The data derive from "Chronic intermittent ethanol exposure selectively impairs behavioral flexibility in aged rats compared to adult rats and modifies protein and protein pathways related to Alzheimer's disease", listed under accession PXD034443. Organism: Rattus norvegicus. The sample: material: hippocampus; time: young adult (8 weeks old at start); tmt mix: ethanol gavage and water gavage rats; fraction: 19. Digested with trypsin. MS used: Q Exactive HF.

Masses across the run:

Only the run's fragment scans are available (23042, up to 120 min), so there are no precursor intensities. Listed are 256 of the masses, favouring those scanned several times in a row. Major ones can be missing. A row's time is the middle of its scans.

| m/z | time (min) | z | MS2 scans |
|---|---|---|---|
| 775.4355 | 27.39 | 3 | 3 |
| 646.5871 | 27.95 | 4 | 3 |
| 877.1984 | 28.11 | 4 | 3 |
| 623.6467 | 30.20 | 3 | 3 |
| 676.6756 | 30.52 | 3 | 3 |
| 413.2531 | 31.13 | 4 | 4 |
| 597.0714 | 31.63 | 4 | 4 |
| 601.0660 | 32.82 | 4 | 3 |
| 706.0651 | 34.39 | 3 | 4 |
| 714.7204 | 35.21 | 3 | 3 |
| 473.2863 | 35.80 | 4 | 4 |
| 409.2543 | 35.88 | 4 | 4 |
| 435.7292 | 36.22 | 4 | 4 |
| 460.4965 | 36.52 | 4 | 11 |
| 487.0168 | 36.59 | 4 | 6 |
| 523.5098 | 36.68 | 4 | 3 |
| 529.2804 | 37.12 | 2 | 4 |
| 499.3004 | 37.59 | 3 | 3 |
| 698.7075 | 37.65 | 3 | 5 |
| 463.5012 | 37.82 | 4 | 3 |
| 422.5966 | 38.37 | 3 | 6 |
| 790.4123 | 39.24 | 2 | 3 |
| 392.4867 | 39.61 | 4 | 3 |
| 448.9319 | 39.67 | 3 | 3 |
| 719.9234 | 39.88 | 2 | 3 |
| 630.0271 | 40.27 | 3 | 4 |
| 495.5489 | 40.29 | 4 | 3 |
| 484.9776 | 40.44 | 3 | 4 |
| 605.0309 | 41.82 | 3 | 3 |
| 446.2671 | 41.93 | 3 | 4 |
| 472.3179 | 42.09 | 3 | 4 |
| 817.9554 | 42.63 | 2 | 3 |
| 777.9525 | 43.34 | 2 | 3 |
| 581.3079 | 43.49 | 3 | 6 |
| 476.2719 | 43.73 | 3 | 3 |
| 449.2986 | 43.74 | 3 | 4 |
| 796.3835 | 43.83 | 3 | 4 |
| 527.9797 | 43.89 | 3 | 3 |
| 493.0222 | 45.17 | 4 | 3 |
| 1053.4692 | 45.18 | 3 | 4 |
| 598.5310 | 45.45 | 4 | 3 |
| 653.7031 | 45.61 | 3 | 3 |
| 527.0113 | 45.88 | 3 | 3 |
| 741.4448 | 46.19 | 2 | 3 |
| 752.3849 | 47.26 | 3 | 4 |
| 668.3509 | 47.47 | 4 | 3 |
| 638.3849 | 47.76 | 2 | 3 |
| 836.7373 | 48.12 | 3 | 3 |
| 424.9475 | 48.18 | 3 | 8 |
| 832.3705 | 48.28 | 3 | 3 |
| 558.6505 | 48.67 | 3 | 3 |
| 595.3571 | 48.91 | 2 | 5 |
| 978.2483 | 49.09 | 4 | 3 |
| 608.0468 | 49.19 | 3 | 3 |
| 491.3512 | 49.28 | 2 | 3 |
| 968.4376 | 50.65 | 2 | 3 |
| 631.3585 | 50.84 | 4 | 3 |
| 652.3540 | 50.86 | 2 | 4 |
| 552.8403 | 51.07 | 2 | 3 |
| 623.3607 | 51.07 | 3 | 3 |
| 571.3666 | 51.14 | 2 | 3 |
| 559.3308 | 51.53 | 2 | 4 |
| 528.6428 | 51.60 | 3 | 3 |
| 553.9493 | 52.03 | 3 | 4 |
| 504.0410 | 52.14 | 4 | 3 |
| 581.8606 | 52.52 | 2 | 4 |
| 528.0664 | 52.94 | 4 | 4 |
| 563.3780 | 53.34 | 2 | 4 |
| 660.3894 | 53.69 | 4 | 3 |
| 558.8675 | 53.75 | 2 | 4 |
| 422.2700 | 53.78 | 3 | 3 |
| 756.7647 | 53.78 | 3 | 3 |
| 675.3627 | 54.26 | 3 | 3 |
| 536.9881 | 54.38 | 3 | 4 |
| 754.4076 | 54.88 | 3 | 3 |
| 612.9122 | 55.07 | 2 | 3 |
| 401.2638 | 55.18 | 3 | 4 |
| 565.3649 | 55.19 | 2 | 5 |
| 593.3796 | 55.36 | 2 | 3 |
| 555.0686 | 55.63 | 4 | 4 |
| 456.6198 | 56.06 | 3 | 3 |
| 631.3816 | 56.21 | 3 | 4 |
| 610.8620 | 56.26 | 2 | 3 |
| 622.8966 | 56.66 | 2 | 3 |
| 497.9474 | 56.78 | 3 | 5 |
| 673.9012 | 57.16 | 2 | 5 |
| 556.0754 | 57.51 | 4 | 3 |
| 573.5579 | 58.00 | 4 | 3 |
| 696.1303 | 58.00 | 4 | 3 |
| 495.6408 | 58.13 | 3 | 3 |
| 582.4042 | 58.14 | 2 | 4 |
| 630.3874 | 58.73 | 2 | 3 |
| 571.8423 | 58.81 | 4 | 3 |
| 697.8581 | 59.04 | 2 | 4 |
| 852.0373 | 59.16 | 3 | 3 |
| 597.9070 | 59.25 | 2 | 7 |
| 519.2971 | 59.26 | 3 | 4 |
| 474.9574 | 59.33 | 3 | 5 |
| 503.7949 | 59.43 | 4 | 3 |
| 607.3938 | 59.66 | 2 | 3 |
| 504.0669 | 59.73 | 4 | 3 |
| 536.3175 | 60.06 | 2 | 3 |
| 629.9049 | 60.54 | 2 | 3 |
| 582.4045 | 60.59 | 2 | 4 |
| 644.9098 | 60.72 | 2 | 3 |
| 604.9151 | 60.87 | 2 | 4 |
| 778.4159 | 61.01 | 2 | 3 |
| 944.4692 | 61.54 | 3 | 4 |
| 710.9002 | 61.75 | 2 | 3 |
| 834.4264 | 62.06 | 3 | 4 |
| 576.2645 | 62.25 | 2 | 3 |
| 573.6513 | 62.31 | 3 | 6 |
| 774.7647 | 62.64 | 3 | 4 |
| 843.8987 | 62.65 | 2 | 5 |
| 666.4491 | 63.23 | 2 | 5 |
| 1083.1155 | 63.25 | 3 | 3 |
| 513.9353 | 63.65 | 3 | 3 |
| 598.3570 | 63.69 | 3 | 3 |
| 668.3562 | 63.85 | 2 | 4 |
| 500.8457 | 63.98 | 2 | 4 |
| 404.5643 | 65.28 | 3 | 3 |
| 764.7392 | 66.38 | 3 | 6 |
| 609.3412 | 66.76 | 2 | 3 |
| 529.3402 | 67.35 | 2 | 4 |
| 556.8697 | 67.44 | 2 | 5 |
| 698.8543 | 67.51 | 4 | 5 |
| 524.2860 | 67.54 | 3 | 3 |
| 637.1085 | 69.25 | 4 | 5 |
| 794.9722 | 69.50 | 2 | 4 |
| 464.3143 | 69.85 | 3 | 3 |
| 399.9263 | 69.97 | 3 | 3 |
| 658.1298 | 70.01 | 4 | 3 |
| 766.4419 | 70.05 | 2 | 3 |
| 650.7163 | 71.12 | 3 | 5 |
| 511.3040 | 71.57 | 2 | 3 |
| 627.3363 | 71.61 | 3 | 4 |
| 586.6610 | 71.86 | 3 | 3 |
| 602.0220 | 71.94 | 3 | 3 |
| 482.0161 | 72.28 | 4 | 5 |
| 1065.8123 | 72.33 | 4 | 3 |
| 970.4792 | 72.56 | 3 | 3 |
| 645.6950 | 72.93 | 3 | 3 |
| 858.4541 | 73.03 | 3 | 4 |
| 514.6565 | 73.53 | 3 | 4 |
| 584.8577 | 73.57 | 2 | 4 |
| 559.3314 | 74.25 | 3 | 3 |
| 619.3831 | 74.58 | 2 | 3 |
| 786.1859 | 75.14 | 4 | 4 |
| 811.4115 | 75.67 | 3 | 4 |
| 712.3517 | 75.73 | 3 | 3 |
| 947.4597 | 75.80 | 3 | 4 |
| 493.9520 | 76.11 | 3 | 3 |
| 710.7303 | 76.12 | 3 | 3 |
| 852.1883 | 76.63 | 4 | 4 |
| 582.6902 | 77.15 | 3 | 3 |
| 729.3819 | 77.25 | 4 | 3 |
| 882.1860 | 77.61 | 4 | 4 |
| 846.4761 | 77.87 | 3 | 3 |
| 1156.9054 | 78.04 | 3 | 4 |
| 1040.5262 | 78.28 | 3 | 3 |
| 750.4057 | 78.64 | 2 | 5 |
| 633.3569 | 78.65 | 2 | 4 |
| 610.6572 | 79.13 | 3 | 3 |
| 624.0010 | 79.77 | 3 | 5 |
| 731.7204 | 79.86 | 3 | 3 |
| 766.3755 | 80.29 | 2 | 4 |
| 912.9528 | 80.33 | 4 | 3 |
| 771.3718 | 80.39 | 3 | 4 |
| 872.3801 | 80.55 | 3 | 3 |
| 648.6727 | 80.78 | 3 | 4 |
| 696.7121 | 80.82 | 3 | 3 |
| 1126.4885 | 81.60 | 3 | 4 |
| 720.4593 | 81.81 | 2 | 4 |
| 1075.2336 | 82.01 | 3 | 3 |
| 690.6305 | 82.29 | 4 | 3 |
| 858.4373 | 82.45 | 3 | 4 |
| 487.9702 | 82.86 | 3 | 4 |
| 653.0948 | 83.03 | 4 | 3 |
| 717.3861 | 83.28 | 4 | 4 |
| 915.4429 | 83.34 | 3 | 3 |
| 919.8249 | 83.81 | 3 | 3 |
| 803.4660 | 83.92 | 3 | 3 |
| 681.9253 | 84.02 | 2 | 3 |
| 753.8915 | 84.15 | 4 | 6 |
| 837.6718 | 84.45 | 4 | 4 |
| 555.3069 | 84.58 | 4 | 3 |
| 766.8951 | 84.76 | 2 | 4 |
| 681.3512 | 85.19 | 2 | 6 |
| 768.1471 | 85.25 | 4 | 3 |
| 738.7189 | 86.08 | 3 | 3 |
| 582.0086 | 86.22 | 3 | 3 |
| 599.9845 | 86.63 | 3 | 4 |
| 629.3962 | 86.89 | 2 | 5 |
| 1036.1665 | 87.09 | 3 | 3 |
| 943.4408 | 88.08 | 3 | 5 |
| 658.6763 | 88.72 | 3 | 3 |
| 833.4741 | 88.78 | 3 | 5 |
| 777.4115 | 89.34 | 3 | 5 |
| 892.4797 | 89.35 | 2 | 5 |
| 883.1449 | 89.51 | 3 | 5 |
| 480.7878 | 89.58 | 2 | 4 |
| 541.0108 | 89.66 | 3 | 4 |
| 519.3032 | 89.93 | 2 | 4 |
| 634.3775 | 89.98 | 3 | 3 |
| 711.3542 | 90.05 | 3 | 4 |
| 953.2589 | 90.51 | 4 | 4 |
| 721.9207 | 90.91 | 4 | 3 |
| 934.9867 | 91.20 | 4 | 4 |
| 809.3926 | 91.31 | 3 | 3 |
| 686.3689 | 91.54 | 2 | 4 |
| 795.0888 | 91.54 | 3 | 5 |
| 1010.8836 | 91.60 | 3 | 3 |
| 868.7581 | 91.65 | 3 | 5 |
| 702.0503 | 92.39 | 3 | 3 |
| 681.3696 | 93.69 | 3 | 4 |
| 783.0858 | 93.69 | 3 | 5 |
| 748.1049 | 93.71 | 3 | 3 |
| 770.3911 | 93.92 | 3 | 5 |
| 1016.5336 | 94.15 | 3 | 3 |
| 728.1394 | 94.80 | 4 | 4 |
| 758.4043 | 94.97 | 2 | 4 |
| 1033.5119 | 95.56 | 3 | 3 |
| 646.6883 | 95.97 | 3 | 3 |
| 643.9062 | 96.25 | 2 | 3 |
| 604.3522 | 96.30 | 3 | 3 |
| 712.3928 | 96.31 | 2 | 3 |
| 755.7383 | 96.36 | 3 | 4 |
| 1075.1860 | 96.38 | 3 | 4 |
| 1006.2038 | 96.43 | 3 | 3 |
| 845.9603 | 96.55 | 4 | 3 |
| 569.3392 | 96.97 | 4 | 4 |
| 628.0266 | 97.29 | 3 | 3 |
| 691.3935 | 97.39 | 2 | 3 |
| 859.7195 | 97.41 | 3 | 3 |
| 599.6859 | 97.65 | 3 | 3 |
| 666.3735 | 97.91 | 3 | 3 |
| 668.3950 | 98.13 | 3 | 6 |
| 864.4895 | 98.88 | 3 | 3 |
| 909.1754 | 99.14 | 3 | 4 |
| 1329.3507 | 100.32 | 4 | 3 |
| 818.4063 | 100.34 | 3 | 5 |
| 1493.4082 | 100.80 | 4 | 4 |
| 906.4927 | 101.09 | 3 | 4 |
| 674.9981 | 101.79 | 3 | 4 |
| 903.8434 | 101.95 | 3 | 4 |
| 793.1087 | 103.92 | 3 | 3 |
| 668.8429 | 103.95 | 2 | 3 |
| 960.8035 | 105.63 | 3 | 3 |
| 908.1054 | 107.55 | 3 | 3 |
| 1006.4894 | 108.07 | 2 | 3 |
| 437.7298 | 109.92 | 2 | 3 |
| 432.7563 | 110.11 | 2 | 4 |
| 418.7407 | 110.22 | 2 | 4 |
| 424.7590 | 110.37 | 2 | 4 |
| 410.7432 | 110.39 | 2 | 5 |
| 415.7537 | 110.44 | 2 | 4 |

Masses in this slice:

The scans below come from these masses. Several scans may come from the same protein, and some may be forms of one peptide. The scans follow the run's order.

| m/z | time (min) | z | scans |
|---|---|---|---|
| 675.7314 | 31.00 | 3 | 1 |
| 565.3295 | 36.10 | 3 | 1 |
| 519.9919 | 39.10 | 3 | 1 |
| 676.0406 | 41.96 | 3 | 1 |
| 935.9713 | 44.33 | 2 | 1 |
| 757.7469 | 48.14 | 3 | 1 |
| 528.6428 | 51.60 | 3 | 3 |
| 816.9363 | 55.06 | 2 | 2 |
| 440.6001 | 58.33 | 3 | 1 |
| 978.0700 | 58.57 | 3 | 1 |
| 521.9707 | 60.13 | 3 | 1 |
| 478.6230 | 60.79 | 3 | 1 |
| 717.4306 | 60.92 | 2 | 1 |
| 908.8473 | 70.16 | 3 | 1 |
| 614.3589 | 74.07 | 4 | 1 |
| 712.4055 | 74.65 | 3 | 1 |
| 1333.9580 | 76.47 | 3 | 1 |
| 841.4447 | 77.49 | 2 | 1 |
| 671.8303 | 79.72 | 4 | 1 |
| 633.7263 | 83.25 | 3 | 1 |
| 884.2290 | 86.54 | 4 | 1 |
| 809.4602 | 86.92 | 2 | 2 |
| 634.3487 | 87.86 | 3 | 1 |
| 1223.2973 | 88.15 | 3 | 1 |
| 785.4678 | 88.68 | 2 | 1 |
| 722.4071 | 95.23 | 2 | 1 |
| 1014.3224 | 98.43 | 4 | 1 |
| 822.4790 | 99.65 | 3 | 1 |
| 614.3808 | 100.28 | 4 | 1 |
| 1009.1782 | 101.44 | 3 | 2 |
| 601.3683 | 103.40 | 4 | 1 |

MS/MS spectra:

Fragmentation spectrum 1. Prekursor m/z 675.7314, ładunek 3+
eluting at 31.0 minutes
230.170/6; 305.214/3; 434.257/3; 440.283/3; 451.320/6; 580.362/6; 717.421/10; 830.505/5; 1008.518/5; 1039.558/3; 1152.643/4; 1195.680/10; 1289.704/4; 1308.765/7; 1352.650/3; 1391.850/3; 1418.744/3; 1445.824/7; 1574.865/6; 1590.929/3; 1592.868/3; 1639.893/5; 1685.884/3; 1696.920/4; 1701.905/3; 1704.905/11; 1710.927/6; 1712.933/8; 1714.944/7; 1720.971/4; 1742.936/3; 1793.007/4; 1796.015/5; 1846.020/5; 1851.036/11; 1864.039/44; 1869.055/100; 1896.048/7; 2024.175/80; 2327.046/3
Suggested sequence: (tmtpro)-EAEK(tmtpro)ELHEK(tmtpro)
Certainty: almost certain, 99%
Peak annotations:
- 717.421: y(3)
- 1195.680: b(5)
- 1308.765: b(6)
- 1445.824: b(7)
- 580.362: y(2)
- 1574.865: b(8)
- 451.320: y(1)
- 830.505: y(4)
- 434.257: b(1)
- 1391.850: y(6)
- 305.214: cleaved tag

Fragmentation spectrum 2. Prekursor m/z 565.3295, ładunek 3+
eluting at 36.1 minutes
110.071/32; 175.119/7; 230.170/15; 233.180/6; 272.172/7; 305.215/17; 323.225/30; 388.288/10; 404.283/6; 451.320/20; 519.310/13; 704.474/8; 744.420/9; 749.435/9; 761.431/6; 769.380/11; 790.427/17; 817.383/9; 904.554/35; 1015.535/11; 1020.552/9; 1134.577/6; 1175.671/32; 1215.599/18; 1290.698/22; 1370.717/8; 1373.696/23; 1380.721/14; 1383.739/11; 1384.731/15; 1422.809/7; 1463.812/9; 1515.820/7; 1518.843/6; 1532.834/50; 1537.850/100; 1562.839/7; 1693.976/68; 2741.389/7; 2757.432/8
Suggested sequence: (tmtpro)-VN(deam)GVDAEK(tmtpro)PR
Certainty: almost certain, 99%
Peak annotations:
- 1693.976: parent
- 904.554: y(5)
- 1175.671: y(8)
- 1290.698: y(9)
- 305.215: cleaved tag
- 790.427: b(5)
- 519.310: b(2)
- 704.474: y(3)
- 272.172: y(2)
- 1422.809: b(8)
- 175.119: y(1)
- 404.283: b(1)

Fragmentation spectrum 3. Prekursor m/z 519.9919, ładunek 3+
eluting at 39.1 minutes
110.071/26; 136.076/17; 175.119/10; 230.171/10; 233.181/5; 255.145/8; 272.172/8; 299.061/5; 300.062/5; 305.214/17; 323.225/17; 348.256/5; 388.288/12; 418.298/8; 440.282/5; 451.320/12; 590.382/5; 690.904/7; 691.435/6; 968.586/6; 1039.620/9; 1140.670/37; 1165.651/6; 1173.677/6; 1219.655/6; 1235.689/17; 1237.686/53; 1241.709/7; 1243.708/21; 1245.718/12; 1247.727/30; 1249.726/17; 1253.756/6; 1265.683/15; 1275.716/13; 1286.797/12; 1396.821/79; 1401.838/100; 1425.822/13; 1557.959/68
Suggested sequence: (tmtpro)-ITATYK(tmtpro)PR
Certainty: almost certain, 99%
Peak annotations:
- 1557.959: parent
- 1140.670: y(7)
- 305.214: cleaved tag
- 136.076: imm. Y
- 1286.797: b(6)
- 175.119: y(1)
- 1039.620: y(6)
- 272.172: y(2)
- 418.298: b(1)
- 255.145: y(2)-NH3
- 691.435: b(4)
- 968.586: y(5)
- 590.382: b(3)

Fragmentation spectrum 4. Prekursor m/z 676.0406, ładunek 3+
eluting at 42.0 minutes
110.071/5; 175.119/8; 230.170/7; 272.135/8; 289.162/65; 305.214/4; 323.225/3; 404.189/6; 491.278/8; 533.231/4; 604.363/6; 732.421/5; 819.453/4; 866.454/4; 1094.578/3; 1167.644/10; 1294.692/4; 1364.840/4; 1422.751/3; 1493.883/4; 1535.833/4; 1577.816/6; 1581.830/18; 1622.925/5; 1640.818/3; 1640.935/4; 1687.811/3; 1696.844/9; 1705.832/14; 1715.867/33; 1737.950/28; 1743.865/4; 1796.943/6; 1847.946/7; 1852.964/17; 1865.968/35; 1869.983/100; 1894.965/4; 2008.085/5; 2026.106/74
Suggested sequence: (tmtpro)-GEIQSLK(tmtpro)EEN(deam)NR
Certainty: almost certain, 99%
Peak annotations:
- 2026.106: parent
- 289.162: y(2)
- 1737.950: b(10)
- 175.119: y(1)
- 272.135: y(2)-NH3
- 491.278: b(2)
- 404.189: y(3)
- 604.363: b(3)
- 732.421: b(4)
- 1622.925: b(9)
- 1535.833: y(10)
- 1294.692: y(8)
- 819.453: b(5)
- 305.214: cleaved tag
- 1493.883: b(8)
- 1364.840: b(7)
- 533.231: y(4)
- 1422.751: y(9)
- 1094.578: y(6)

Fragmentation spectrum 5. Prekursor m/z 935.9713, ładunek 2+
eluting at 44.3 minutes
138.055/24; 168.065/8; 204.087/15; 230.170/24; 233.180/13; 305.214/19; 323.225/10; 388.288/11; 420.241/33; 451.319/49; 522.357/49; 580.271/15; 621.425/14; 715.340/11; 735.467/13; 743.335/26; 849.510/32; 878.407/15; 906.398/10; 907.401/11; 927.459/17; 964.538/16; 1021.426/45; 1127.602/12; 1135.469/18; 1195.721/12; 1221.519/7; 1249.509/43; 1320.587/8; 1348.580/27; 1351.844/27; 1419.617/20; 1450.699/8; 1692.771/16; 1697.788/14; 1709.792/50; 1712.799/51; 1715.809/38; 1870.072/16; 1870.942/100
Suggested sequence: (tmtpro)-DC(cam)YYDNNVAK(tmtpro) isolated at M+1
Certainty: almost certain, 99%
Peak annotations:
- 451.319: y(1)
- 522.357: y(2)
- 1021.426: b(5)
- 1249.509: b(7)
- 420.241: b(1)
- 849.510: y(5)
- 1348.580: b(8)
- 743.335: b(3)
- 1419.617: b(9)
- 305.214: cleaved tag
- 1135.469: b(6)
- 964.538: y(6)
- 878.407: a(4)
- 580.271: b(2)
- 621.425: y(3)
- 735.467: y(4)
- 1127.602: y(7)
- 715.340: a(3)
- 907.401: b(4) 13C
- 906.398: b(4)
- 1450.699: y(9)
- 1320.587: a(8)
- 1221.519: a(7)

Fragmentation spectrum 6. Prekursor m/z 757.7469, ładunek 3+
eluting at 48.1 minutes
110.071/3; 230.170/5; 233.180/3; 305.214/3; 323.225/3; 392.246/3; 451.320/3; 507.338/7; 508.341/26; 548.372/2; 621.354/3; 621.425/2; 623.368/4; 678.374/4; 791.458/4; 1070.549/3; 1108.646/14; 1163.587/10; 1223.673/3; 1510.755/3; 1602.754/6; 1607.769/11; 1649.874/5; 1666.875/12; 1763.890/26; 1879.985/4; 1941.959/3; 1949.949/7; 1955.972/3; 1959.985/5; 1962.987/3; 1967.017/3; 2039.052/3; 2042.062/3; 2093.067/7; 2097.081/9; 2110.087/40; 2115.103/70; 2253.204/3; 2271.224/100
Suggested sequence: (tmtpro)-STQGLQEDVMVRDGK(tmtpro)
Certainty: almost certain, 99%
Peak annotations:
- 2271.224: parent
- 1763.890: b(13)
- 508.341: y(2)
- 1108.646: y(7)
- 1163.587: b(8)
- 623.368: y(3)
- 791.458: b(5)
- 1879.985: y(14)
- 678.374: b(4)
- 1223.673: y(8)
- 305.214: cleaved tag
- 451.320: y(1)
- 621.354: b(3)
- 392.246: b(1)

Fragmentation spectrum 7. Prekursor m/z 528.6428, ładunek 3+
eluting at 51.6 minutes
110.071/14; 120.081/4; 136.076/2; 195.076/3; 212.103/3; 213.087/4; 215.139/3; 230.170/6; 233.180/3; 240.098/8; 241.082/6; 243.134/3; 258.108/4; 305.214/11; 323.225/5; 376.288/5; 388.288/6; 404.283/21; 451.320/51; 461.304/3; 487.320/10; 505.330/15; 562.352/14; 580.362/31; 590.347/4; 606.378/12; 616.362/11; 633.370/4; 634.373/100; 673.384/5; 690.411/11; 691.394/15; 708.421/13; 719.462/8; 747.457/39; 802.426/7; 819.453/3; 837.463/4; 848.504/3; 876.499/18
Suggested sequence: (tmtpro)-VTELEQEK(tmtpro)
Certainty: almost certain, 99%
Peak annotations:
- 634.373: b(3)
- 451.320: y(1)
- 747.457: b(4)
- 580.362: y(2)
- 404.283: b(1)
- 876.499: b(5)
- 691.394: y(3)-NH3
- 505.330: b(2)
- 562.352: y(2)-H2O
- 708.421: y(3)
- 606.378: a(3)
- 690.411: y(3)-H2O
- 305.214: cleaved tag
- 616.362: b(3)-H2O
- 487.320: b(2)-H2O
- 240.098: int EQ-H2O
- 719.462: a(4)
- 376.288: a(1)
- 837.463: y(4)
- 258.108: int EQ
- 243.134: int EL
- 848.504: a(5)
- 819.453: y(4)-H2O
- 215.139: int EL-CO

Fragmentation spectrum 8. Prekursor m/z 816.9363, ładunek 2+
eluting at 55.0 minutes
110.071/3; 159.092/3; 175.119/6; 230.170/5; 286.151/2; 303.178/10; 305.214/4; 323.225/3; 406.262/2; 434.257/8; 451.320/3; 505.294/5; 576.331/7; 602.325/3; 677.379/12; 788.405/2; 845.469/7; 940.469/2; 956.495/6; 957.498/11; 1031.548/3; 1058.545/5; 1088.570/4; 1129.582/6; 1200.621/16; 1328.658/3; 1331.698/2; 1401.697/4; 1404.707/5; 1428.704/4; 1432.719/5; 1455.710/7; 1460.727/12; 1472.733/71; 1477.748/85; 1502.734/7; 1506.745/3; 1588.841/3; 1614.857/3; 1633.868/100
Suggested sequence: (tmtpro)-EAATPAWGLEQR
Certainty: almost certain, 99%
Peak annotations:
- 677.379: b(4)
- 303.178: y(2)
- 434.257: b(1)
- 845.469: b(6)
- 576.331: b(3)
- 956.495: y(8)
- 175.119: y(1)
- 505.294: b(2)
- 1088.570: b(8)
- 305.214: cleaved tag
- 602.325: y(5)
- 1031.548: b(7)
- 159.092: imm. W
- 788.405: y(6)
- 406.262: a(1)
- 286.151: y(2)-NH3

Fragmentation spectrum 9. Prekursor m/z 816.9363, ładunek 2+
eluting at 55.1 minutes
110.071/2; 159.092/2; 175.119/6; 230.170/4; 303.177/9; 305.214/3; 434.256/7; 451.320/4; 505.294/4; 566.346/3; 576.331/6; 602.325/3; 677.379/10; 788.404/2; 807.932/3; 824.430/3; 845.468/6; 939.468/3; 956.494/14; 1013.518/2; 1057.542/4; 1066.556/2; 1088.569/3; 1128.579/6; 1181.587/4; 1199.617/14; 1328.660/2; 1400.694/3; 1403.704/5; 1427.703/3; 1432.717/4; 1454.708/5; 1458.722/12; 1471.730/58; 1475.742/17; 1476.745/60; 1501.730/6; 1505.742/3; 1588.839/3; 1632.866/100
The same precursor as scan 8 and at about the same time. Recurring here: scan 8's b(4), b(6), b(8), y(1), y(2), y(5), y(6) and y(8).
Suggested sequence: (tmtpro)-EAATPAWGLEQR
Certainty: almost certain, 99%
Peak annotations:
- 1632.866: parent
- 1199.617: y(11)
- 956.494: y(8)
- 677.379: b(4)
- 303.177: y(2)
- 434.256: b(1)
- 576.331: b(3)
- 845.468: b(6)
- 175.119: y(1)
- 1128.579: y(10)
- 1057.542: y(9)
- 505.294: b(2)
- 939.468: y(8)-NH3
- 305.214: cleaved tag
- 1088.569: b(8)
- 807.932: parent-H2O^2
- 602.325: y(5)
- 159.092: imm. W
- 788.404: y(6)

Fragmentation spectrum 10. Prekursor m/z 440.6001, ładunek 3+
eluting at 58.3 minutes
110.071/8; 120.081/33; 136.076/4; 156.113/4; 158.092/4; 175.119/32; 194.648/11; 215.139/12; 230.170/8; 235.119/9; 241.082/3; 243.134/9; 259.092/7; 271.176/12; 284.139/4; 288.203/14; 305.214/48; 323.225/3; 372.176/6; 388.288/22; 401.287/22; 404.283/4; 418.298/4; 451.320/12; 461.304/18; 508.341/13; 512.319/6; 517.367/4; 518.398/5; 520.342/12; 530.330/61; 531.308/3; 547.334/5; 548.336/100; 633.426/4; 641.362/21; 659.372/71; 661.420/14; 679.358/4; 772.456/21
Suggested sequence: DK(tmtpro)LEEILR
Certainty: about even, 50%
Other candidates: DK(tmtpro)LEELIR [about even, 50%]
Peak annotations for the leading candidate:
- 548.336: b(2)
- 659.372: y(5)
- 530.330: y(4)
- 305.214: cleaved tag
- 175.119: y(1)
- 401.287: y(3)
- 772.456: y(6)
- 641.362: y(5)-H2O
- 661.420: b(3)
- 288.203: y(2)
- 271.176: y(2)-NH3
- 520.342: a(2)
- 215.139: int LE-CO
- 243.134: int LE
- 259.092: int EE
- 372.176: int LEE
- 512.319: y(4)-H2O
- 158.092: y(1)-NH3
- 633.426: a(3)
- 241.082: int EE-H2O
- 531.308: b(2)-NH3

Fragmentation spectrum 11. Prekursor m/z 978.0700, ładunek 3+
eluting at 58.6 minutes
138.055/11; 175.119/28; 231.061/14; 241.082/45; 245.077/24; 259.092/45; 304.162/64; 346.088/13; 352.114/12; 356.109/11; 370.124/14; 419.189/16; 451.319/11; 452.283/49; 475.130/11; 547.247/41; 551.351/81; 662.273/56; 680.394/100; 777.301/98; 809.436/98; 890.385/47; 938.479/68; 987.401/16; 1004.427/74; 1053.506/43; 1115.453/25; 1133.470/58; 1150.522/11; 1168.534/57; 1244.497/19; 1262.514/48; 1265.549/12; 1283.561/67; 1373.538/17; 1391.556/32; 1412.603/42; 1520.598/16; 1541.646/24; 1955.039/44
Suggested sequence: (tmtpro)-FVEEEDDDEEEEENLDDQDER
Certainty: almost certain, 99%
Peak annotations:
- 680.394: b(3)
- 777.301: y(6)
- 809.436: b(4)
- 551.351: b(2)
- 1004.427: y(8)
- 938.479: b(5)
- 1283.561: b(8)
- 304.162: y(2)
- 1133.470: y(9)
- 1168.534: b(7)
- 662.273: y(5)
- 452.283: b(1)
- 1262.514: y(10)
- 890.385: y(7)
- 241.082: int EE-H2O
- 259.092: int EE
- 1053.506: b(6)
- 1412.603: b(9)
- 547.247: y(4)
- 1391.556: y(11)
- 175.119: y(1)
- 1115.453: y(9)-H2O
- 1541.646: b(10)
- 245.077: int ED
- 1244.497: y(10)-H2O
- 1373.538: y(11)-H2O
- 987.401: y(8)-NH3
- 1520.598: y(12)
- 419.189: y(3)
- 231.061: int DD
- 346.088: int DDD
- 1265.549: b(8)-H2O
- 1150.522: b(7)-H2O
- 475.130: int EDDD

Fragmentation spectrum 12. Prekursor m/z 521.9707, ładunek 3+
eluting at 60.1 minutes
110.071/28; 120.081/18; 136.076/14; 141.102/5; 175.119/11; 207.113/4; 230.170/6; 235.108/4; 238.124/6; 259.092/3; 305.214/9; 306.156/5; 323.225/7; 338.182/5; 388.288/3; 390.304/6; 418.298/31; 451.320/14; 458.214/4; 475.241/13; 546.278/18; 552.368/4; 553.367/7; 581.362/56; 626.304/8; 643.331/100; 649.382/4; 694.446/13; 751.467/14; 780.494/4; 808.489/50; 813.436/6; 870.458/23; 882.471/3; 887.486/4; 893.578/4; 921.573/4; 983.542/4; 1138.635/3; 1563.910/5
Suggested sequence: (tmtpro)-LYLGGLPAHYR
Certainty: almost certain, 99%
Peak annotations:
- 643.331: y(5)
- 581.362: b(2)
- 808.489: b(5)
- 418.298: b(1)
- 110.071: imm. H
- 870.458: y(8)
- 546.278: y(4)
- 751.467: b(4)
- 136.076: imm. Y
- 475.241: y(3)
- 694.446: b(3)
- 175.119: y(1)
- 305.214: cleaved tag
- 626.304: y(5)-NH3
- 553.367: a(2)
- 390.304: a(1)
- 238.124: y(3)^2
- 813.436: y(7)
- 338.182: y(2)
- 306.156: int PAH
- 458.214: y(3)-NH3
- 921.573: b(6)
- 893.578: a(6)
- 780.494: a(5)
- 983.542: y(9)

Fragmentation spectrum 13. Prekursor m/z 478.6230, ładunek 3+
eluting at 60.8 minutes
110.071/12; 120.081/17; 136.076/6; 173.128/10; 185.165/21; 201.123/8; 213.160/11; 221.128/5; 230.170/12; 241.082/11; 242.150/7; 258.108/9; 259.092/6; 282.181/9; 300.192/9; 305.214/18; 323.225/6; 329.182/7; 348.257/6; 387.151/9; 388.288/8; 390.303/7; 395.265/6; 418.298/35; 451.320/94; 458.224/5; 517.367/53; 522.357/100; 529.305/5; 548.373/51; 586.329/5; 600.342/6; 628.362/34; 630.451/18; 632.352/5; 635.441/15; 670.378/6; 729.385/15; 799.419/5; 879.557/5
Suggested sequence: VLSLQEEIAK(tmtpro)
Certainty: almost certain, 99%
Peak annotations:
- 522.357: y(2)
- 451.320: y(1)
- 185.165: a(2)
- 305.214: cleaved tag
- 635.441: y(3)
- 213.160: b(2)
- 241.082: int EE-H2O
- 173.128: int LS-CO
- 387.151: int QEE
- 258.108: int QE
- 282.181: b(3)-H2O
- 300.192: b(3)
- 201.123: int LS
- 242.150: int LQ
- 329.182: int SLQ
- 670.378: b(6)
- 259.092: int EE
- 395.265: b(4)-H2O
- 799.419: b(7)
- 458.224: int SLQE

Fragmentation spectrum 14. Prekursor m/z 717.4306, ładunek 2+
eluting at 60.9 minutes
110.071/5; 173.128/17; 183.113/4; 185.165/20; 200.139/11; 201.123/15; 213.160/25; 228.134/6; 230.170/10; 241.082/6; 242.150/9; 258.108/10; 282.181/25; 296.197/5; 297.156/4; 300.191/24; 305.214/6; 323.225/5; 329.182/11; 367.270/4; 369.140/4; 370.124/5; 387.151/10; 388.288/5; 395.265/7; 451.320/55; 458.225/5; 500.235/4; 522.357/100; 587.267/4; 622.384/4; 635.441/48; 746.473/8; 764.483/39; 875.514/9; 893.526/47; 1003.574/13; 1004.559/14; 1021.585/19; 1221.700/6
Same neutral mass as scan 13, in a different charge state and at about the same time. The peaks in common include scan 13's b(2), b(3), y(1), y(2) and y(3).
Suggested sequence: VLSLQEEIAK(tmtpro)
Certainty: almost certain, 99%
Peak annotations:
- 522.357: y(2)
- 451.320: y(1)
- 635.441: y(3)
- 893.526: y(5)
- 764.483: y(4)
- 213.160: b(2)
- 282.181: b(3)-H2O
- 300.191: b(3)
- 185.165: a(2)
- 1021.585: y(6)
- 173.128: int LS-CO
- 201.123: int LS
- 1004.559: y(6)-NH3
- 1003.574: y(6)-H2O
- 329.182: int SLQ
- 258.108: int QE
- 387.151: int QEE
- 242.150: int LQ
- 875.514: y(5)-H2O
- 746.473: y(4)-H2O
- 395.265: b(4)-H2O
- 305.214: cleaved tag
- 1221.700: y(8)
- 458.225: int SLQE
- 183.113: int LS-H2O
- 500.235: int LQEE
- 369.140: int QEE-H2O

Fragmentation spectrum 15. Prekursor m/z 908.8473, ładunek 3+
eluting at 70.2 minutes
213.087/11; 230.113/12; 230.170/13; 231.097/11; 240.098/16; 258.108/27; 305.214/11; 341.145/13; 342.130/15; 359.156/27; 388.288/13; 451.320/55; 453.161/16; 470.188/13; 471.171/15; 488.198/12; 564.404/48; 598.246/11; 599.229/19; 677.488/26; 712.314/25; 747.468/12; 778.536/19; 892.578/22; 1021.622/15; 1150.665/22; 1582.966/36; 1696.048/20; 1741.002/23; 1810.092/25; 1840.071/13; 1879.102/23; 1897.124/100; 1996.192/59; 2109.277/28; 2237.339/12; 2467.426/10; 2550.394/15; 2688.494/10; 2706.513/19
Suggested sequence: QETEQLVSNLK(tmtpro)EENTLLK(tmtpro)
Certainty: almost certain, 99%
Peak annotations:
- 1897.124: y(11)
- 1996.192: y(12)
- 451.320: y(1)
- 564.404: y(2)
- 1582.966: y(8)
- 2109.277: y(13)
- 258.108: b(2)
- 359.156: b(3)
- 677.488: y(3)
- 712.314: b(6)-NH3
- 1810.092: y(10)
- 1879.102: y(11)-H2O
- 892.578: y(5)
- 1150.665: y(7)
- 1696.048: y(9)
- 778.536: y(4)
- 599.229: b(5)-NH3
- 240.098: b(2)-H2O
- 342.130: b(3)-NH3
- 1021.622: y(6)
- 471.171: b(4)-NH3
- 341.145: b(3)-H2O
- 470.188: b(4)-H2O
- 2237.339: y(14)
- 488.198: b(4)
- 230.113: a(2)
- 747.468: int SNLK(tmtpro)
- 231.097: int ET
- 305.214: cleaved tag
- 598.246: b(5)-H2O
- 213.087: int ET-H2O
- 2467.426: y(16)

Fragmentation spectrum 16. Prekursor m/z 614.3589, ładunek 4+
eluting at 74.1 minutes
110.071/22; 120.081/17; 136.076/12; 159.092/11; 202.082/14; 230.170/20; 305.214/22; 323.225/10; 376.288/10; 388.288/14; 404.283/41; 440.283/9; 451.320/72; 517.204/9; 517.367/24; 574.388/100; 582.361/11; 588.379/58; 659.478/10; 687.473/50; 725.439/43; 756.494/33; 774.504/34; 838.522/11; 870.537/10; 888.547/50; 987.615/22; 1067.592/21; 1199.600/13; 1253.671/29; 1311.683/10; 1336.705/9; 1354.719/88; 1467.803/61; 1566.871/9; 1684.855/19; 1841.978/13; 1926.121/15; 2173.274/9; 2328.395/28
Suggested sequence: (tmtpro)-VLGISNVITWNDIHHK(tmtpro)
Certainty: almost certain, 99%
Peak annotations:
- 574.388: b(3)
- 1354.719: y(8)
- 451.320: y(1)
- 1467.803: y(9)
- 588.379: y(2)
- 687.473: b(4)
- 888.547: b(6)
- 725.439: y(3)
- 404.283: b(1)
- 774.504: b(5)
- 756.494: b(5)-H2O
- 1253.671: y(7)
- 517.367: b(2)
- 305.214: cleaved tag
- 110.071: imm. H
- 987.615: b(7)
- 1067.592: y(6)
- 202.082: int SN
- 838.522: y(4)
- 159.092: imm. W
- 376.288: a(1)
- 659.478: a(4)
- 870.537: b(6)-H2O
- 1566.871: y(10)
- 1336.705: y(8)-H2O
- 517.204: int TWND

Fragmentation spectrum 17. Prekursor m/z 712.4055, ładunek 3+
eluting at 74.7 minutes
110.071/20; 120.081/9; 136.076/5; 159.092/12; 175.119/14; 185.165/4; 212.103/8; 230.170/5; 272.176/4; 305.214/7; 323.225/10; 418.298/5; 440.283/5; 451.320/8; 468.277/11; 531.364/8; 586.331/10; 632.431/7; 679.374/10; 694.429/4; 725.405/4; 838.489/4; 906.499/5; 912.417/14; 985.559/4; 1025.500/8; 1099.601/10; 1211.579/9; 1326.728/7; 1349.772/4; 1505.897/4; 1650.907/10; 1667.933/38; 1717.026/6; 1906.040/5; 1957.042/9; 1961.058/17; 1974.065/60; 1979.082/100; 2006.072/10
Suggested sequence: (tmtpro)-YPNININFLRPSQVR
Certainty: highly likely, 90%
Peak annotations:
- 1667.933: y(14)
- 175.119: y(1)
- 468.277: b(1)
- 1099.601: y(9)-NH3
- 679.374: b(3)
- 586.331: y(5)
- 1650.907: y(14)-NH3
- 120.081: imm. F
- 1326.728: y(11)-NH3
- 305.214: cleaved tag
- 136.076: imm. Y
- 906.499: b(5)
- 440.283: a(1)
- 838.489: y(7)-NH3
- 985.559: y(8)-NH3
- 725.405: y(6)-NH3

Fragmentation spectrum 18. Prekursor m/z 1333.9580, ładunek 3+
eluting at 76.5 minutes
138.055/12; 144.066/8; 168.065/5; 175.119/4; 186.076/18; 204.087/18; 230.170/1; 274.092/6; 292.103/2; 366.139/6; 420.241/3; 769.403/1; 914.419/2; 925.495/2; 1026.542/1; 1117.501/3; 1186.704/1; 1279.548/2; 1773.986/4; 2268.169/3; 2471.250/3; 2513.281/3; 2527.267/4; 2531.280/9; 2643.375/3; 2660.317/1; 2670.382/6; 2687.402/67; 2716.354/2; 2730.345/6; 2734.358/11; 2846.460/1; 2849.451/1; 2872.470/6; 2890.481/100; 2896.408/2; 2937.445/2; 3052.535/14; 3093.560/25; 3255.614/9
Suggested sequence: no reliable match

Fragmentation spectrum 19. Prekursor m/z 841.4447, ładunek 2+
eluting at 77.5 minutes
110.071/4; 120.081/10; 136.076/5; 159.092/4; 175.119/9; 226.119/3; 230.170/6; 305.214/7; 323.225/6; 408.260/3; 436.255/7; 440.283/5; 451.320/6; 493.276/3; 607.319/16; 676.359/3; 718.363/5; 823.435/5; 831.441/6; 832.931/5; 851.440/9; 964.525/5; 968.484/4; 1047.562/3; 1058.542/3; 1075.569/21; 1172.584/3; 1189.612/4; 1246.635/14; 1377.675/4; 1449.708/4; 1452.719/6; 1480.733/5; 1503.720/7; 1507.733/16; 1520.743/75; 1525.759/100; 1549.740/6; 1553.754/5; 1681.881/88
Suggested sequence: (tmtpro)-MGNPFLTQWQR
Certainty: almost certain, 99%
Peak annotations:
- 1681.881: parent
- 1075.569: y(8)
- 607.319: b(3)
- 1246.635: y(10)
- 120.081: imm. F
- 175.119: y(1)
- 851.440: b(5)
- 436.255: b(1)
- 305.214: cleaved tag
- 831.441: y(6)
- 964.525: b(6)
- 718.363: y(5)
- 832.931: parent-NH3^2
- 159.092: imm. W
- 1189.612: y(9)
- 408.260: a(1)
- 493.276: b(2)
- 1058.542: y(8)-NH3
- 1047.562: b(7)-H2O
- 1172.584: y(9)-NH3

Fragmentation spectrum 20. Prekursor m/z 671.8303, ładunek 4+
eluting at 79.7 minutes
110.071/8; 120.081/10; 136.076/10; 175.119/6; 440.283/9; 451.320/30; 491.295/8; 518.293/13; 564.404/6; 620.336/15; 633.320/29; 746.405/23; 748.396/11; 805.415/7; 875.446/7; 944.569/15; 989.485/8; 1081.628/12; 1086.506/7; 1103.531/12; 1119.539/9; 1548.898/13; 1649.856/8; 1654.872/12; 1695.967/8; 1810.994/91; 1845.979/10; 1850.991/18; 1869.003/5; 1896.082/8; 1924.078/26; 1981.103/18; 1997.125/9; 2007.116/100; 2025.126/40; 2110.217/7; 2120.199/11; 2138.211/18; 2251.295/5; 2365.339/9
Suggested sequence: (tmtpro)-WEQGQADYMGADSFDNIK(tmtpro) isolated at M+1
Certainty: highly likely, 90%
Peak annotations:
- 451.320: y(1)
- 620.336: b(2)
- 748.396: b(3)
- 136.076: imm. Y
- 120.081: imm. F
- 1119.539: b(7)
- 491.295: b(1)
- 805.415: b(4)
- 564.404: y(2)

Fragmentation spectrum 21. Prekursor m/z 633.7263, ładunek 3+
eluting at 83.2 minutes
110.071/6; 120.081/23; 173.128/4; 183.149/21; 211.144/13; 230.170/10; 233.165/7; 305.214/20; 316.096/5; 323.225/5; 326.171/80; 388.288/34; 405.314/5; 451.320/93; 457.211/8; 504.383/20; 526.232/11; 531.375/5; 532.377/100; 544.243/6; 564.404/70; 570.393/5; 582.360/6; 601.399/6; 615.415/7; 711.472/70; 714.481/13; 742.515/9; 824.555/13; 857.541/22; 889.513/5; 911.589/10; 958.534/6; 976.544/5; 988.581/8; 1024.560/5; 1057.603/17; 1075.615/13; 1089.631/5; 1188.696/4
Suggested sequence: K(tmtpro)VPLDMSLFLK(tmtpro)
Certainty: almost certain, 98%
Peak annotations:
- 532.377: b(2)
- 451.320: y(1)
- 326.171: int PLD
- 564.404: y(2)
- 711.472: y(3)
- 120.081: imm. F
- 857.541: b(5)
- 183.149: int PL-CO
- 305.214: cleaved tag
- 504.383: a(2)
- 1057.603: b(7)-H2O
- 824.555: y(4)
- 211.144: int PL
- 1075.615: b(7)
- 911.589: y(5)
- 742.515: b(4)
- 988.581: b(6)
- 457.211: int PLDM
- 544.243: int PLDMS
- 405.314: a(1)
- 1188.696: b(8)

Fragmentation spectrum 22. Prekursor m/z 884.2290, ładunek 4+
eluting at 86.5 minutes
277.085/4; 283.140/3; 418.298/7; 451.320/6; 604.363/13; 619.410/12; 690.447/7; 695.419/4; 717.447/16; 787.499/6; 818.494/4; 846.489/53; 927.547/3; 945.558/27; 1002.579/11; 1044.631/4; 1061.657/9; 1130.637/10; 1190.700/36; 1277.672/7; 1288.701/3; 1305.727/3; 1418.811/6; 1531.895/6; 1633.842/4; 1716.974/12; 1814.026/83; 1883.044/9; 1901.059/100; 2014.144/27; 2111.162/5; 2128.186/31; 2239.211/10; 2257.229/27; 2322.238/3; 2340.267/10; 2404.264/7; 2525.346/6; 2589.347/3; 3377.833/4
Suggested sequence: (tmtpro)-IGELEVGQM(ox)ENISPGQIIDEPIRPVNIPR
Certainty: almost certain, 99%
Peak annotations:
- 1901.059: y(17)
- 1814.026: y(16)
- 846.489: b(5)
- 1190.700: y(10)
- 2128.186: y(19)
- 945.558: b(6)
- 2014.144: y(18)
- 2257.229: y(20)
- 717.447: b(4)
- 604.363: b(3)
- 1716.974: y(15)
- 1002.579: b(7)
- 2340.267: y(21)-CH4SO
- 1130.637: b(8)
- 2239.211: y(20)-H2O
- 1061.657: y(9)
- 1883.044: y(17)-H2O
- 2404.264: y(21)
- 1277.672: b(9)
- 418.298: b(1)
- 2525.346: y(23)-CH4SO
- 1531.895: y(13)
- 1418.811: y(12)
- 2111.162: y(19)-NH3
- 695.419: y(6)
- 1633.842: b(12)
- 277.085: int M(ox)E
- 1044.631: y(9)-NH3
- 818.494: a(5)
- 2589.347: y(23)
- 1305.727: y(11)
- 1288.701: y(11)-NH3
- 283.140: int PGQ
- 927.547: b(6)-H2O

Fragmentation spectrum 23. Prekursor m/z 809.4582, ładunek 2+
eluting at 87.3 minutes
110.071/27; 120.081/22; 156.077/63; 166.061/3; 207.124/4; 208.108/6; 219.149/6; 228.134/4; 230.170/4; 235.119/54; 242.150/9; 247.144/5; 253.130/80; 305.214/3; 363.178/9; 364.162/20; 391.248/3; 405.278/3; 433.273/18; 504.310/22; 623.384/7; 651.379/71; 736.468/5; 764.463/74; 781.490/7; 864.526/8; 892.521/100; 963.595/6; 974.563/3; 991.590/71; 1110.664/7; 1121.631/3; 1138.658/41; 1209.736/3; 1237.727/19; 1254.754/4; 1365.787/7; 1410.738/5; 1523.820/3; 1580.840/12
Suggested sequence: (tmtpro)-QAFLQVFVQPH
Certainty: almost certain, 99%
Peak annotations:
- 892.521: b(5)
- 253.130: y(2)
- 764.463: b(4)
- 651.379: b(3)
- 991.590: b(6)
- 156.077: y(1)
- 235.119: y(2)-H2O
- 1138.658: b(7)
- 110.071: imm. H
- 504.310: b(2)
- 120.081: imm. F
- 364.162: y(3)-NH3
- 1237.727: b(8)
- 433.273: b(1)
- 363.178: y(3)-H2O
- 242.150: int LQ
- 864.526: a(5)
- 1365.787: b(9)
- 1110.664: a(7)
- 623.384: a(3)
- 963.595: a(6)
- 219.149: int VF-CO
- 247.144: int VF
- 736.468: a(4)
- 228.134: int QV
- 305.214: cleaved tag
- 1209.736: a(8)
- 974.563: b(6)-NH3
- 405.278: a(1)
- 1121.631: b(7)-NH3

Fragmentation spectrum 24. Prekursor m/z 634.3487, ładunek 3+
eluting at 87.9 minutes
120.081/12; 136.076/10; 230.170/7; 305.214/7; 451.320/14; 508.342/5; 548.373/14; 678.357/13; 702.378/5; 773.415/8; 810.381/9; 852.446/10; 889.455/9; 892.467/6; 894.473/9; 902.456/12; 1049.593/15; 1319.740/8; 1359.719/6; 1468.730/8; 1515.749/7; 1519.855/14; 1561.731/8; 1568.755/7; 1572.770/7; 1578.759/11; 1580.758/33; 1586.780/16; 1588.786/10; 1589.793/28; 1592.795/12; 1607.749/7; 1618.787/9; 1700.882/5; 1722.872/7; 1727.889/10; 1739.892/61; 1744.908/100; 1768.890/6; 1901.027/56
Suggested sequence: no reliable match

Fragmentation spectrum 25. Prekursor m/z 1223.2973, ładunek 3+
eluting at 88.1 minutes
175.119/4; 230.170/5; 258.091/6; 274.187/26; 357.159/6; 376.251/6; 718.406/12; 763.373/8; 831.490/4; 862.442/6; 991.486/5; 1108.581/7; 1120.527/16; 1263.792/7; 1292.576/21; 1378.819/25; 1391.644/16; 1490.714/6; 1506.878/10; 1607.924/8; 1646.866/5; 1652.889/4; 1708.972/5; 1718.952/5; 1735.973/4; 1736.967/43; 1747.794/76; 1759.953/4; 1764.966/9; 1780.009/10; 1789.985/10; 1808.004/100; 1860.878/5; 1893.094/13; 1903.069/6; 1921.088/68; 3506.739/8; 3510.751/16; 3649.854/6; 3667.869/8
Suggested sequence: (tmtpro)-ALNDLK(tmtpro)DQTEAIPC(cam)VVGDEEVWTSDVR
Certainty: almost certain, 99%
Peak annotations:
- 1808.004: b(11)
- 1747.794: y(15)
- 1921.088: b(12)
- 1736.967: b(10)
- 274.187: y(2)
- 1378.819: b(7)
- 1292.576: y(11)
- 1120.527: y(9)
- 1391.644: y(12)
- 1893.094: a(12)
- 718.406: b(4)
- 1789.985: b(11)-H2O
- 1506.878: b(8)
- 1780.009: a(11)
- 1607.924: b(9)
- 3667.869: parent
- 763.373: y(6)
- 1263.792: b(6)
- 258.091: int PC(cam)
- 862.442: y(7)
- 357.159: int PC(cam)V
- 1903.069: b(12)-H2O
- 376.251: b(1)
- 1490.714: y(13)
- 1708.972: a(10)
- 1718.952: b(10)-H2O
- 991.486: y(8)
- 1860.878: y(16)
- 175.119: y(1)
- 831.490: b(5)

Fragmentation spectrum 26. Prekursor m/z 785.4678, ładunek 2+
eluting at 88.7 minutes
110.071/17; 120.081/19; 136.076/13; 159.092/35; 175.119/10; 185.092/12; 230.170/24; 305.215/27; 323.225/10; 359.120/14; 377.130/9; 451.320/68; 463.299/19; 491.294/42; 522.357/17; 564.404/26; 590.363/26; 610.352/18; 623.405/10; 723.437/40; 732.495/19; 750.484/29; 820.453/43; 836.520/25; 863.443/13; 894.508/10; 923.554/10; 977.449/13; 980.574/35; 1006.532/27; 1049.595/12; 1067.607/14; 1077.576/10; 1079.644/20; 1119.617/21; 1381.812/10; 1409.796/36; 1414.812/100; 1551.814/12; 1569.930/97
Suggested sequence: (tmtpro)-WVTEWLK(tmtpro)
Certainty: almost certain, 98%
Peak annotations:
- 1569.930: parent
- 451.320: y(1)
- 820.453: b(4)
- 491.294: b(1)
- 159.092: imm. W
- 980.574: y(5)
- 750.484: y(3)
- 305.215: cleaved tag
- 1006.532: b(5)
- 590.363: b(2)
- 564.404: y(2)
- 1119.617: b(6)
- 1079.644: y(6)
- 463.299: a(1)

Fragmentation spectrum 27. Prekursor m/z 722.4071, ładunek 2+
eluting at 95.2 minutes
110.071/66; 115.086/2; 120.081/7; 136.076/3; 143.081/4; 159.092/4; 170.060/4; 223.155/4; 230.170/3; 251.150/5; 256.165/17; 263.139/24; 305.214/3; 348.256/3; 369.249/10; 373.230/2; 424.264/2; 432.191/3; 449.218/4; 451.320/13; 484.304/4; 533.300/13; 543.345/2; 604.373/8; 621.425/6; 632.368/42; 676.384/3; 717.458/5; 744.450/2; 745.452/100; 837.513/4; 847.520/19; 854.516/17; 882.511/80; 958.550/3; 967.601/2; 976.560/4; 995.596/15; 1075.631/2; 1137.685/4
Suggested sequence: (tmtpro)-NNVLHLWPF
Certainty: almost certain, 99%
Peak annotations:
- 745.452: b(4)
- 882.511: b(5)
- 110.071: imm. H
- 632.368: b(3)
- 263.139: y(2)
- 854.516: a(5)
- 995.596: b(6)
- 533.300: b(2)
- 604.373: a(3)
- 120.081: imm. F
- 251.150: int LH
- 717.458: a(4)
- 159.092: imm. W
- 449.218: y(3)
- 223.155: int LH-CO
- 305.214: cleaved tag
- 967.601: a(6)

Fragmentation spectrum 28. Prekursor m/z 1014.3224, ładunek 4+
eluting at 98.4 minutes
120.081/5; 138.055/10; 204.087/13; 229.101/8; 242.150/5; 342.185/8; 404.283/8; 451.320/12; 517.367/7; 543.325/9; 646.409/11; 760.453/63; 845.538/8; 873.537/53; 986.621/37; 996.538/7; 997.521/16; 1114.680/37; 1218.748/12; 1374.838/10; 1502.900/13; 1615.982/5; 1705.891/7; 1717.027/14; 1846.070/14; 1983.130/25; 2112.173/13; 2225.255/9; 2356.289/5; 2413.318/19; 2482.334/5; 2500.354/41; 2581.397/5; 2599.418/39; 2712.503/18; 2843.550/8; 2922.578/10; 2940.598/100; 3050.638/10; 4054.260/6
Suggested sequence: (tmtpro)-VLENILQPMIVSGMLEHETIQGVSGVK(tmtpro)PTGLR
Certainty: almost certain, 99%
Peak annotations:
- 2940.598: y(25)
- 760.453: b(4)
- 873.537: b(5)
- 2500.354: y(21)
- 2599.418: y(22)
- 1114.680: b(7)
- 986.621: b(6)
- 1983.130: y(16)
- 2413.318: y(20)
- 2712.503: y(23)
- 1846.070: y(15)
- 1717.027: y(14)
- 2112.173: y(17)
- 1502.900: y(12)
- 1218.748: y(9)
- 646.409: b(3)
- 1374.838: y(11)
- 3050.638: y(26)-H2O
- 2922.578: y(25)-H2O
- 543.325: y(5)
- 2225.255: y(18)
- 229.101: int PM
- 2843.550: y(24)
- 404.283: b(1)
- 845.538: a(5)
- 342.185: int PMI
- 517.367: b(2)
- 4054.260: parent
- 2356.289: y(19)
- 1615.982: y(13)
- 2482.334: y(21)-H2O
- 2581.397: y(22)-H2O
- 242.150: int LQ

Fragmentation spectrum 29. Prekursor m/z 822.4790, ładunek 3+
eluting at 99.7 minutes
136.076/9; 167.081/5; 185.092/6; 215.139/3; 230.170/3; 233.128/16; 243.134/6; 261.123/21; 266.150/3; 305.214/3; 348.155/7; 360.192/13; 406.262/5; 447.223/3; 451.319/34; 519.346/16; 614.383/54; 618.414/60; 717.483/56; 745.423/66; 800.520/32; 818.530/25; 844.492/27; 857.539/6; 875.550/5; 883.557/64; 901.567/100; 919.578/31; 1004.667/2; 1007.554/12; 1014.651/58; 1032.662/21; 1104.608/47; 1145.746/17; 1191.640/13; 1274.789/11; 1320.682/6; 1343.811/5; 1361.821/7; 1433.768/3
Suggested sequence: (tmtpro)-TIVVTTILESPYVMYK(tmtpro)
Certainty: almost certain, 99%
Peak annotations:
- 901.567: b(6)-H2O
- 745.423: y(3)
- 618.414: b(3)
- 1014.651: b(7)-H2O
- 717.483: b(4)
- 614.383: y(2)
- 1104.608: y(6)
- 451.319: y(1)
- 800.520: b(5)-H2O
- 919.578: b(6)
- 844.492: y(4)
- 818.530: b(5)
- 1032.662: b(7)
- 261.123: int PY
- 1145.746: b(8)
- 233.128: int PY-CO
- 519.346: b(2)
- 1191.640: y(7)
- 360.192: int PYV
- 1007.554: y(5)
- 1274.789: b(9)
- 136.076: imm. Y
- 348.155: int SPY
- 1361.821: b(10)
- 1320.682: y(8)
- 243.134: int LE
- 185.092: int SP
- 406.262: b(1)
- 1343.811: b(10)-H2O
- 167.081: int SP-H2O
- 305.214: cleaved tag
- 1433.768: y(9)
- 215.139: int TI
- 447.223: int SPYV
- 1004.667: a(7)

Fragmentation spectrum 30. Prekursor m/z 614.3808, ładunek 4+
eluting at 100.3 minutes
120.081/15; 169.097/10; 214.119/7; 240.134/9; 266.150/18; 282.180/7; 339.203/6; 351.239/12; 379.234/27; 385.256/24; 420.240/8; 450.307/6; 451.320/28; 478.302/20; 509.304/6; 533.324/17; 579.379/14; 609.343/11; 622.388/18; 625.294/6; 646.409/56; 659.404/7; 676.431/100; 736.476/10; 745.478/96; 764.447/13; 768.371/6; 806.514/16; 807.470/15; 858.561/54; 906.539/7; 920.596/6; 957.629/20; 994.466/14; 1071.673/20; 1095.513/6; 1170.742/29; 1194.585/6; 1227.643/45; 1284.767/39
Suggested sequence: (tmtpro)-DIIVIVNVPPAIVMPQK(tmtpro)
Certainty: almost certain, 99%
Peak annotations:
- 676.431: y(3)
- 745.478: b(4)
- 646.409: b(3)
- 858.561: b(5)
- 1284.767: y(9)
- 1170.742: b(8)
- 451.320: y(1)
- 379.234: int PPAI
- 1071.673: b(7)
- 957.629: b(6)
- 478.302: int PPAIV
- 266.150: int PPA
- 533.324: b(2)
- 807.470: y(4)
- 579.379: y(2)
- 609.343: int PPAIVM
- 169.097: int PA
- 420.240: b(1)
- 906.539: y(5)
- 282.180: int PAI
- 214.119: int VN
- 659.404: y(3)-NH3

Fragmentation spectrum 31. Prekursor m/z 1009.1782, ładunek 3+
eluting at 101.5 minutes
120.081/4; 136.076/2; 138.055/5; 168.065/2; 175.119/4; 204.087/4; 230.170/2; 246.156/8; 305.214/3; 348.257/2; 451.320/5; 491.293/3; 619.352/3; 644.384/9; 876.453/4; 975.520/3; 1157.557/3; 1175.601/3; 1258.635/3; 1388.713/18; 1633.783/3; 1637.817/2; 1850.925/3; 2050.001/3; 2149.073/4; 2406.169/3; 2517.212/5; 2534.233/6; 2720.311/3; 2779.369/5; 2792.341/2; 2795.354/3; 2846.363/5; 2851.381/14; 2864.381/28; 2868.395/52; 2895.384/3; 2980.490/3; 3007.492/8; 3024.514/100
Suggested sequence: (tmtpro)-WQQEVAETVFDTINAETDRLEAR
Certainty: highly likely, 90%
Peak annotations:
- 1388.713: y(12)
- 644.384: y(5)
- 246.156: y(2)
- 2517.212: y(22)-H2O
- 120.081: imm. F
- 175.119: y(1)
- 876.453: b(4)
- 975.520: b(5)
- 491.293: b(1)
- 1175.601: b(7)
- 1850.925: y(16)
- 619.352: b(2)
- 1157.557: y(10)-NH3
- 305.214: cleaved tag
- 1258.635: b(8)-H2O
- 1633.783: y(14)-NH3
- 1637.817: b(11)

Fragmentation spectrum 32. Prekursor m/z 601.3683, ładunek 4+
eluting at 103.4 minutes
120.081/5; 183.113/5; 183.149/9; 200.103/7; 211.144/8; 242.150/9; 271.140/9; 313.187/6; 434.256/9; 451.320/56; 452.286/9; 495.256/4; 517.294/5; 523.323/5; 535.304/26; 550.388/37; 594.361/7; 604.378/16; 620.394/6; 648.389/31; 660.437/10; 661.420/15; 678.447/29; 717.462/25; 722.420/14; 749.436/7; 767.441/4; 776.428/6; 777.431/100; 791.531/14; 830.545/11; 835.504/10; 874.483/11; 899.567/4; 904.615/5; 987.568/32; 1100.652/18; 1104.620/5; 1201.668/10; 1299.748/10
Suggested sequence: (tmtpro)-ETLEPLIQAAQLLQVK(tmtpro)
Certainty: almost certain, 99%
Peak annotations:
- 777.431: b(4)
- 451.320: y(1)
- 550.388: y(2)
- 987.568: b(6)
- 648.389: b(3)
- 678.447: y(3)
- 535.304: b(2)
- 1100.652: b(7)
- 661.420: y(3)-NH3
- 791.531: y(4)
- 874.483: b(5)
- 1299.748: b(9)
- 660.437: y(3)-H2O
- 271.140: int QAA
- 434.256: b(1)
- 183.149: int PL-CO
- 242.150: int IQ
- 452.286: int PLIQ
- 211.144: int PL
- 200.103: int QA
- 749.436: a(4)
- 594.361: int PLIQAA
- 620.394: a(3)
- 313.187: int IQA
- 523.323: int PLIQA
- 904.615: y(5)
- 517.294: b(2)-H2O

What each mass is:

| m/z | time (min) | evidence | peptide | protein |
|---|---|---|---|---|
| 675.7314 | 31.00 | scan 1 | (tmtpro)-EAEK(tmtpro)ELHEK(tmtpro) | Septin11 |
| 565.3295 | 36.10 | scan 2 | (tmtpro)-VN(deam)GVDAEK(tmtpro)PR | Akap5 |
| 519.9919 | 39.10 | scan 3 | (tmtpro)-ITATYK(tmtpro)PR | Lama1 |
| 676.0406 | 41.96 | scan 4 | (tmtpro)-GEIQSLK(tmtpro)EEN(deam)NR | Myo5a |
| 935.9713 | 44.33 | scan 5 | (tmtpro)-DC(cam)YYDNNVAK(tmtpro) isolated at M+1 | Lama1 |
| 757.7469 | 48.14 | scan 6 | (tmtpro)-STQGLQEDVMVRDGK(tmtpro) | a variant or close relative of Akap5 |
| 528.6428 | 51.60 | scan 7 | (tmtpro)-VTELEQEK(tmtpro) | a variant or close relative of Myo5a |
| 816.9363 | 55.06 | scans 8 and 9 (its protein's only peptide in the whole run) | (tmtpro)-EAATPAWGLEQR | Custos (rests on one peptide) |
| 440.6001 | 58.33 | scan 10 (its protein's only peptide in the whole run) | DK(tmtpro)LEEILR (I or L uncertain) | U2surp (rests on one peptide) |
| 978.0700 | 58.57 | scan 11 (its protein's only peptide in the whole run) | (tmtpro)-FVEEEDDDEEEEENLDDQDER | RCG33799 (A6HH23) (rests on one peptide) |
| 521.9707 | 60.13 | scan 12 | (tmtpro)-LYLGGLPAHYR | Lama1 |
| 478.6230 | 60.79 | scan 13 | VLSLQEEIAK(tmtpro) | Myo5a |
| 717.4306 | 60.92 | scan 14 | VLSLQEEIAK(tmtpro) | Myo5a |
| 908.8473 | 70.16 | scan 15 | QETEQLVSNLK(tmtpro)EENTLLK(tmtpro) | Myo5a |
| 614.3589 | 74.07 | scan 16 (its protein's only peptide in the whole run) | (tmtpro)-VLGISNVITWNDIHHK(tmtpro) | Dtx3l (rests on one peptide) |
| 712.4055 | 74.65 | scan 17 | (tmtpro)-YPNININFLRPSQVR | Mical3 |
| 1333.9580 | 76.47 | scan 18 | unlabelled | - |
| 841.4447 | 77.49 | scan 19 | (tmtpro)-MGNPFLTQWQR | Grk2 |
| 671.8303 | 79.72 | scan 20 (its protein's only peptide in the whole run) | (tmtpro)-WEQGQADYMGADSFDNIK(tmtpro) isolated at M+1 | Gyg1 (rests on one peptide) |
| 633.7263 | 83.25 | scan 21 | K(tmtpro)VPLDMSLFLK(tmtpro) | Myo5a |
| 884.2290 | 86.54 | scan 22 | (tmtpro)-IGELEVGQM(ox)ENISPGQIIDEPIRPVNIPR | Myo5a |
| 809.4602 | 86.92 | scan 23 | (tmtpro)-QAFLQVFVQPH | Ncam2 |
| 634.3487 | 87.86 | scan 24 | unlabelled | - |
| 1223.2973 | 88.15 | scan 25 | (tmtpro)-ALNDLK(tmtpro)DQTEAIPC(cam)VVGDEEVWTSDVR | Aldh4a1 |
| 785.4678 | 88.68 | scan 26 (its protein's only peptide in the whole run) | (tmtpro)-WVTEWLK(tmtpro) | Flrt2 (rests on one peptide) |
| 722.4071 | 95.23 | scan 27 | (tmtpro)-NNVLHLWPF | Mical3 |
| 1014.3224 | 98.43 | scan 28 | (tmtpro)-VLENILQPMIVSGMLEHETIQGVSGVK(tmtpro)PTGLR | Myo5a |
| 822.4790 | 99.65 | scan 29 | (tmtpro)-TIVVTTILESPYVMYK(tmtpro) | Gria3 |
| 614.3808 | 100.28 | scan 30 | (tmtpro)-DIIVIVNVPPAIVMPQK(tmtpro) | Ncam2 |
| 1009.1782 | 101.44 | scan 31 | (tmtpro)-WQQEVAETVFDTINAETDRLEAR | Grk2 |
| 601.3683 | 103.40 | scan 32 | (tmtpro)-ETLEPLIQAAQLLQVK(tmtpro) | Myo5a |

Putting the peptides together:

- Scans 2 and 6: 2 peptides of A-kinase anchor protein 5 (Akap5, P24587) or of its close relatives.
- Scans 3, 5 and 12: 3 peptides of Basement membrane-specific heparan sulfate proteoglycan core protein (Lama1, D4A409). These scans cover residues 342-351, 2844-2854 and 2968-2975 of its 3083 residues.
- Scans 4, 7, 13, 14, 15, 21, 22, 28 and 32: 8 peptides of Unconventional myosin-Va (Myo5a, Q9QYF3) or of its close relatives.
- Scans 17 and 27: 2 peptides of F-actin monooxygenase (Mical3, A0A8I6A4K7). These scans cover residues 124-132 and 471-485 of its 2200 residues.
- Scans 19 and 31: 2 peptides of Beta-adrenergic receptor kinase 1 (Grk2, P26817). These scans cover residues 517-539 and 568-578 of its 689 residues.
- Scans 23 and 30: 2 peptides of Neural cell adhesion molecule 2 (Ncam2, Q6RKB3). These scans cover residues 200-216 and 293-303 of its 837 residues.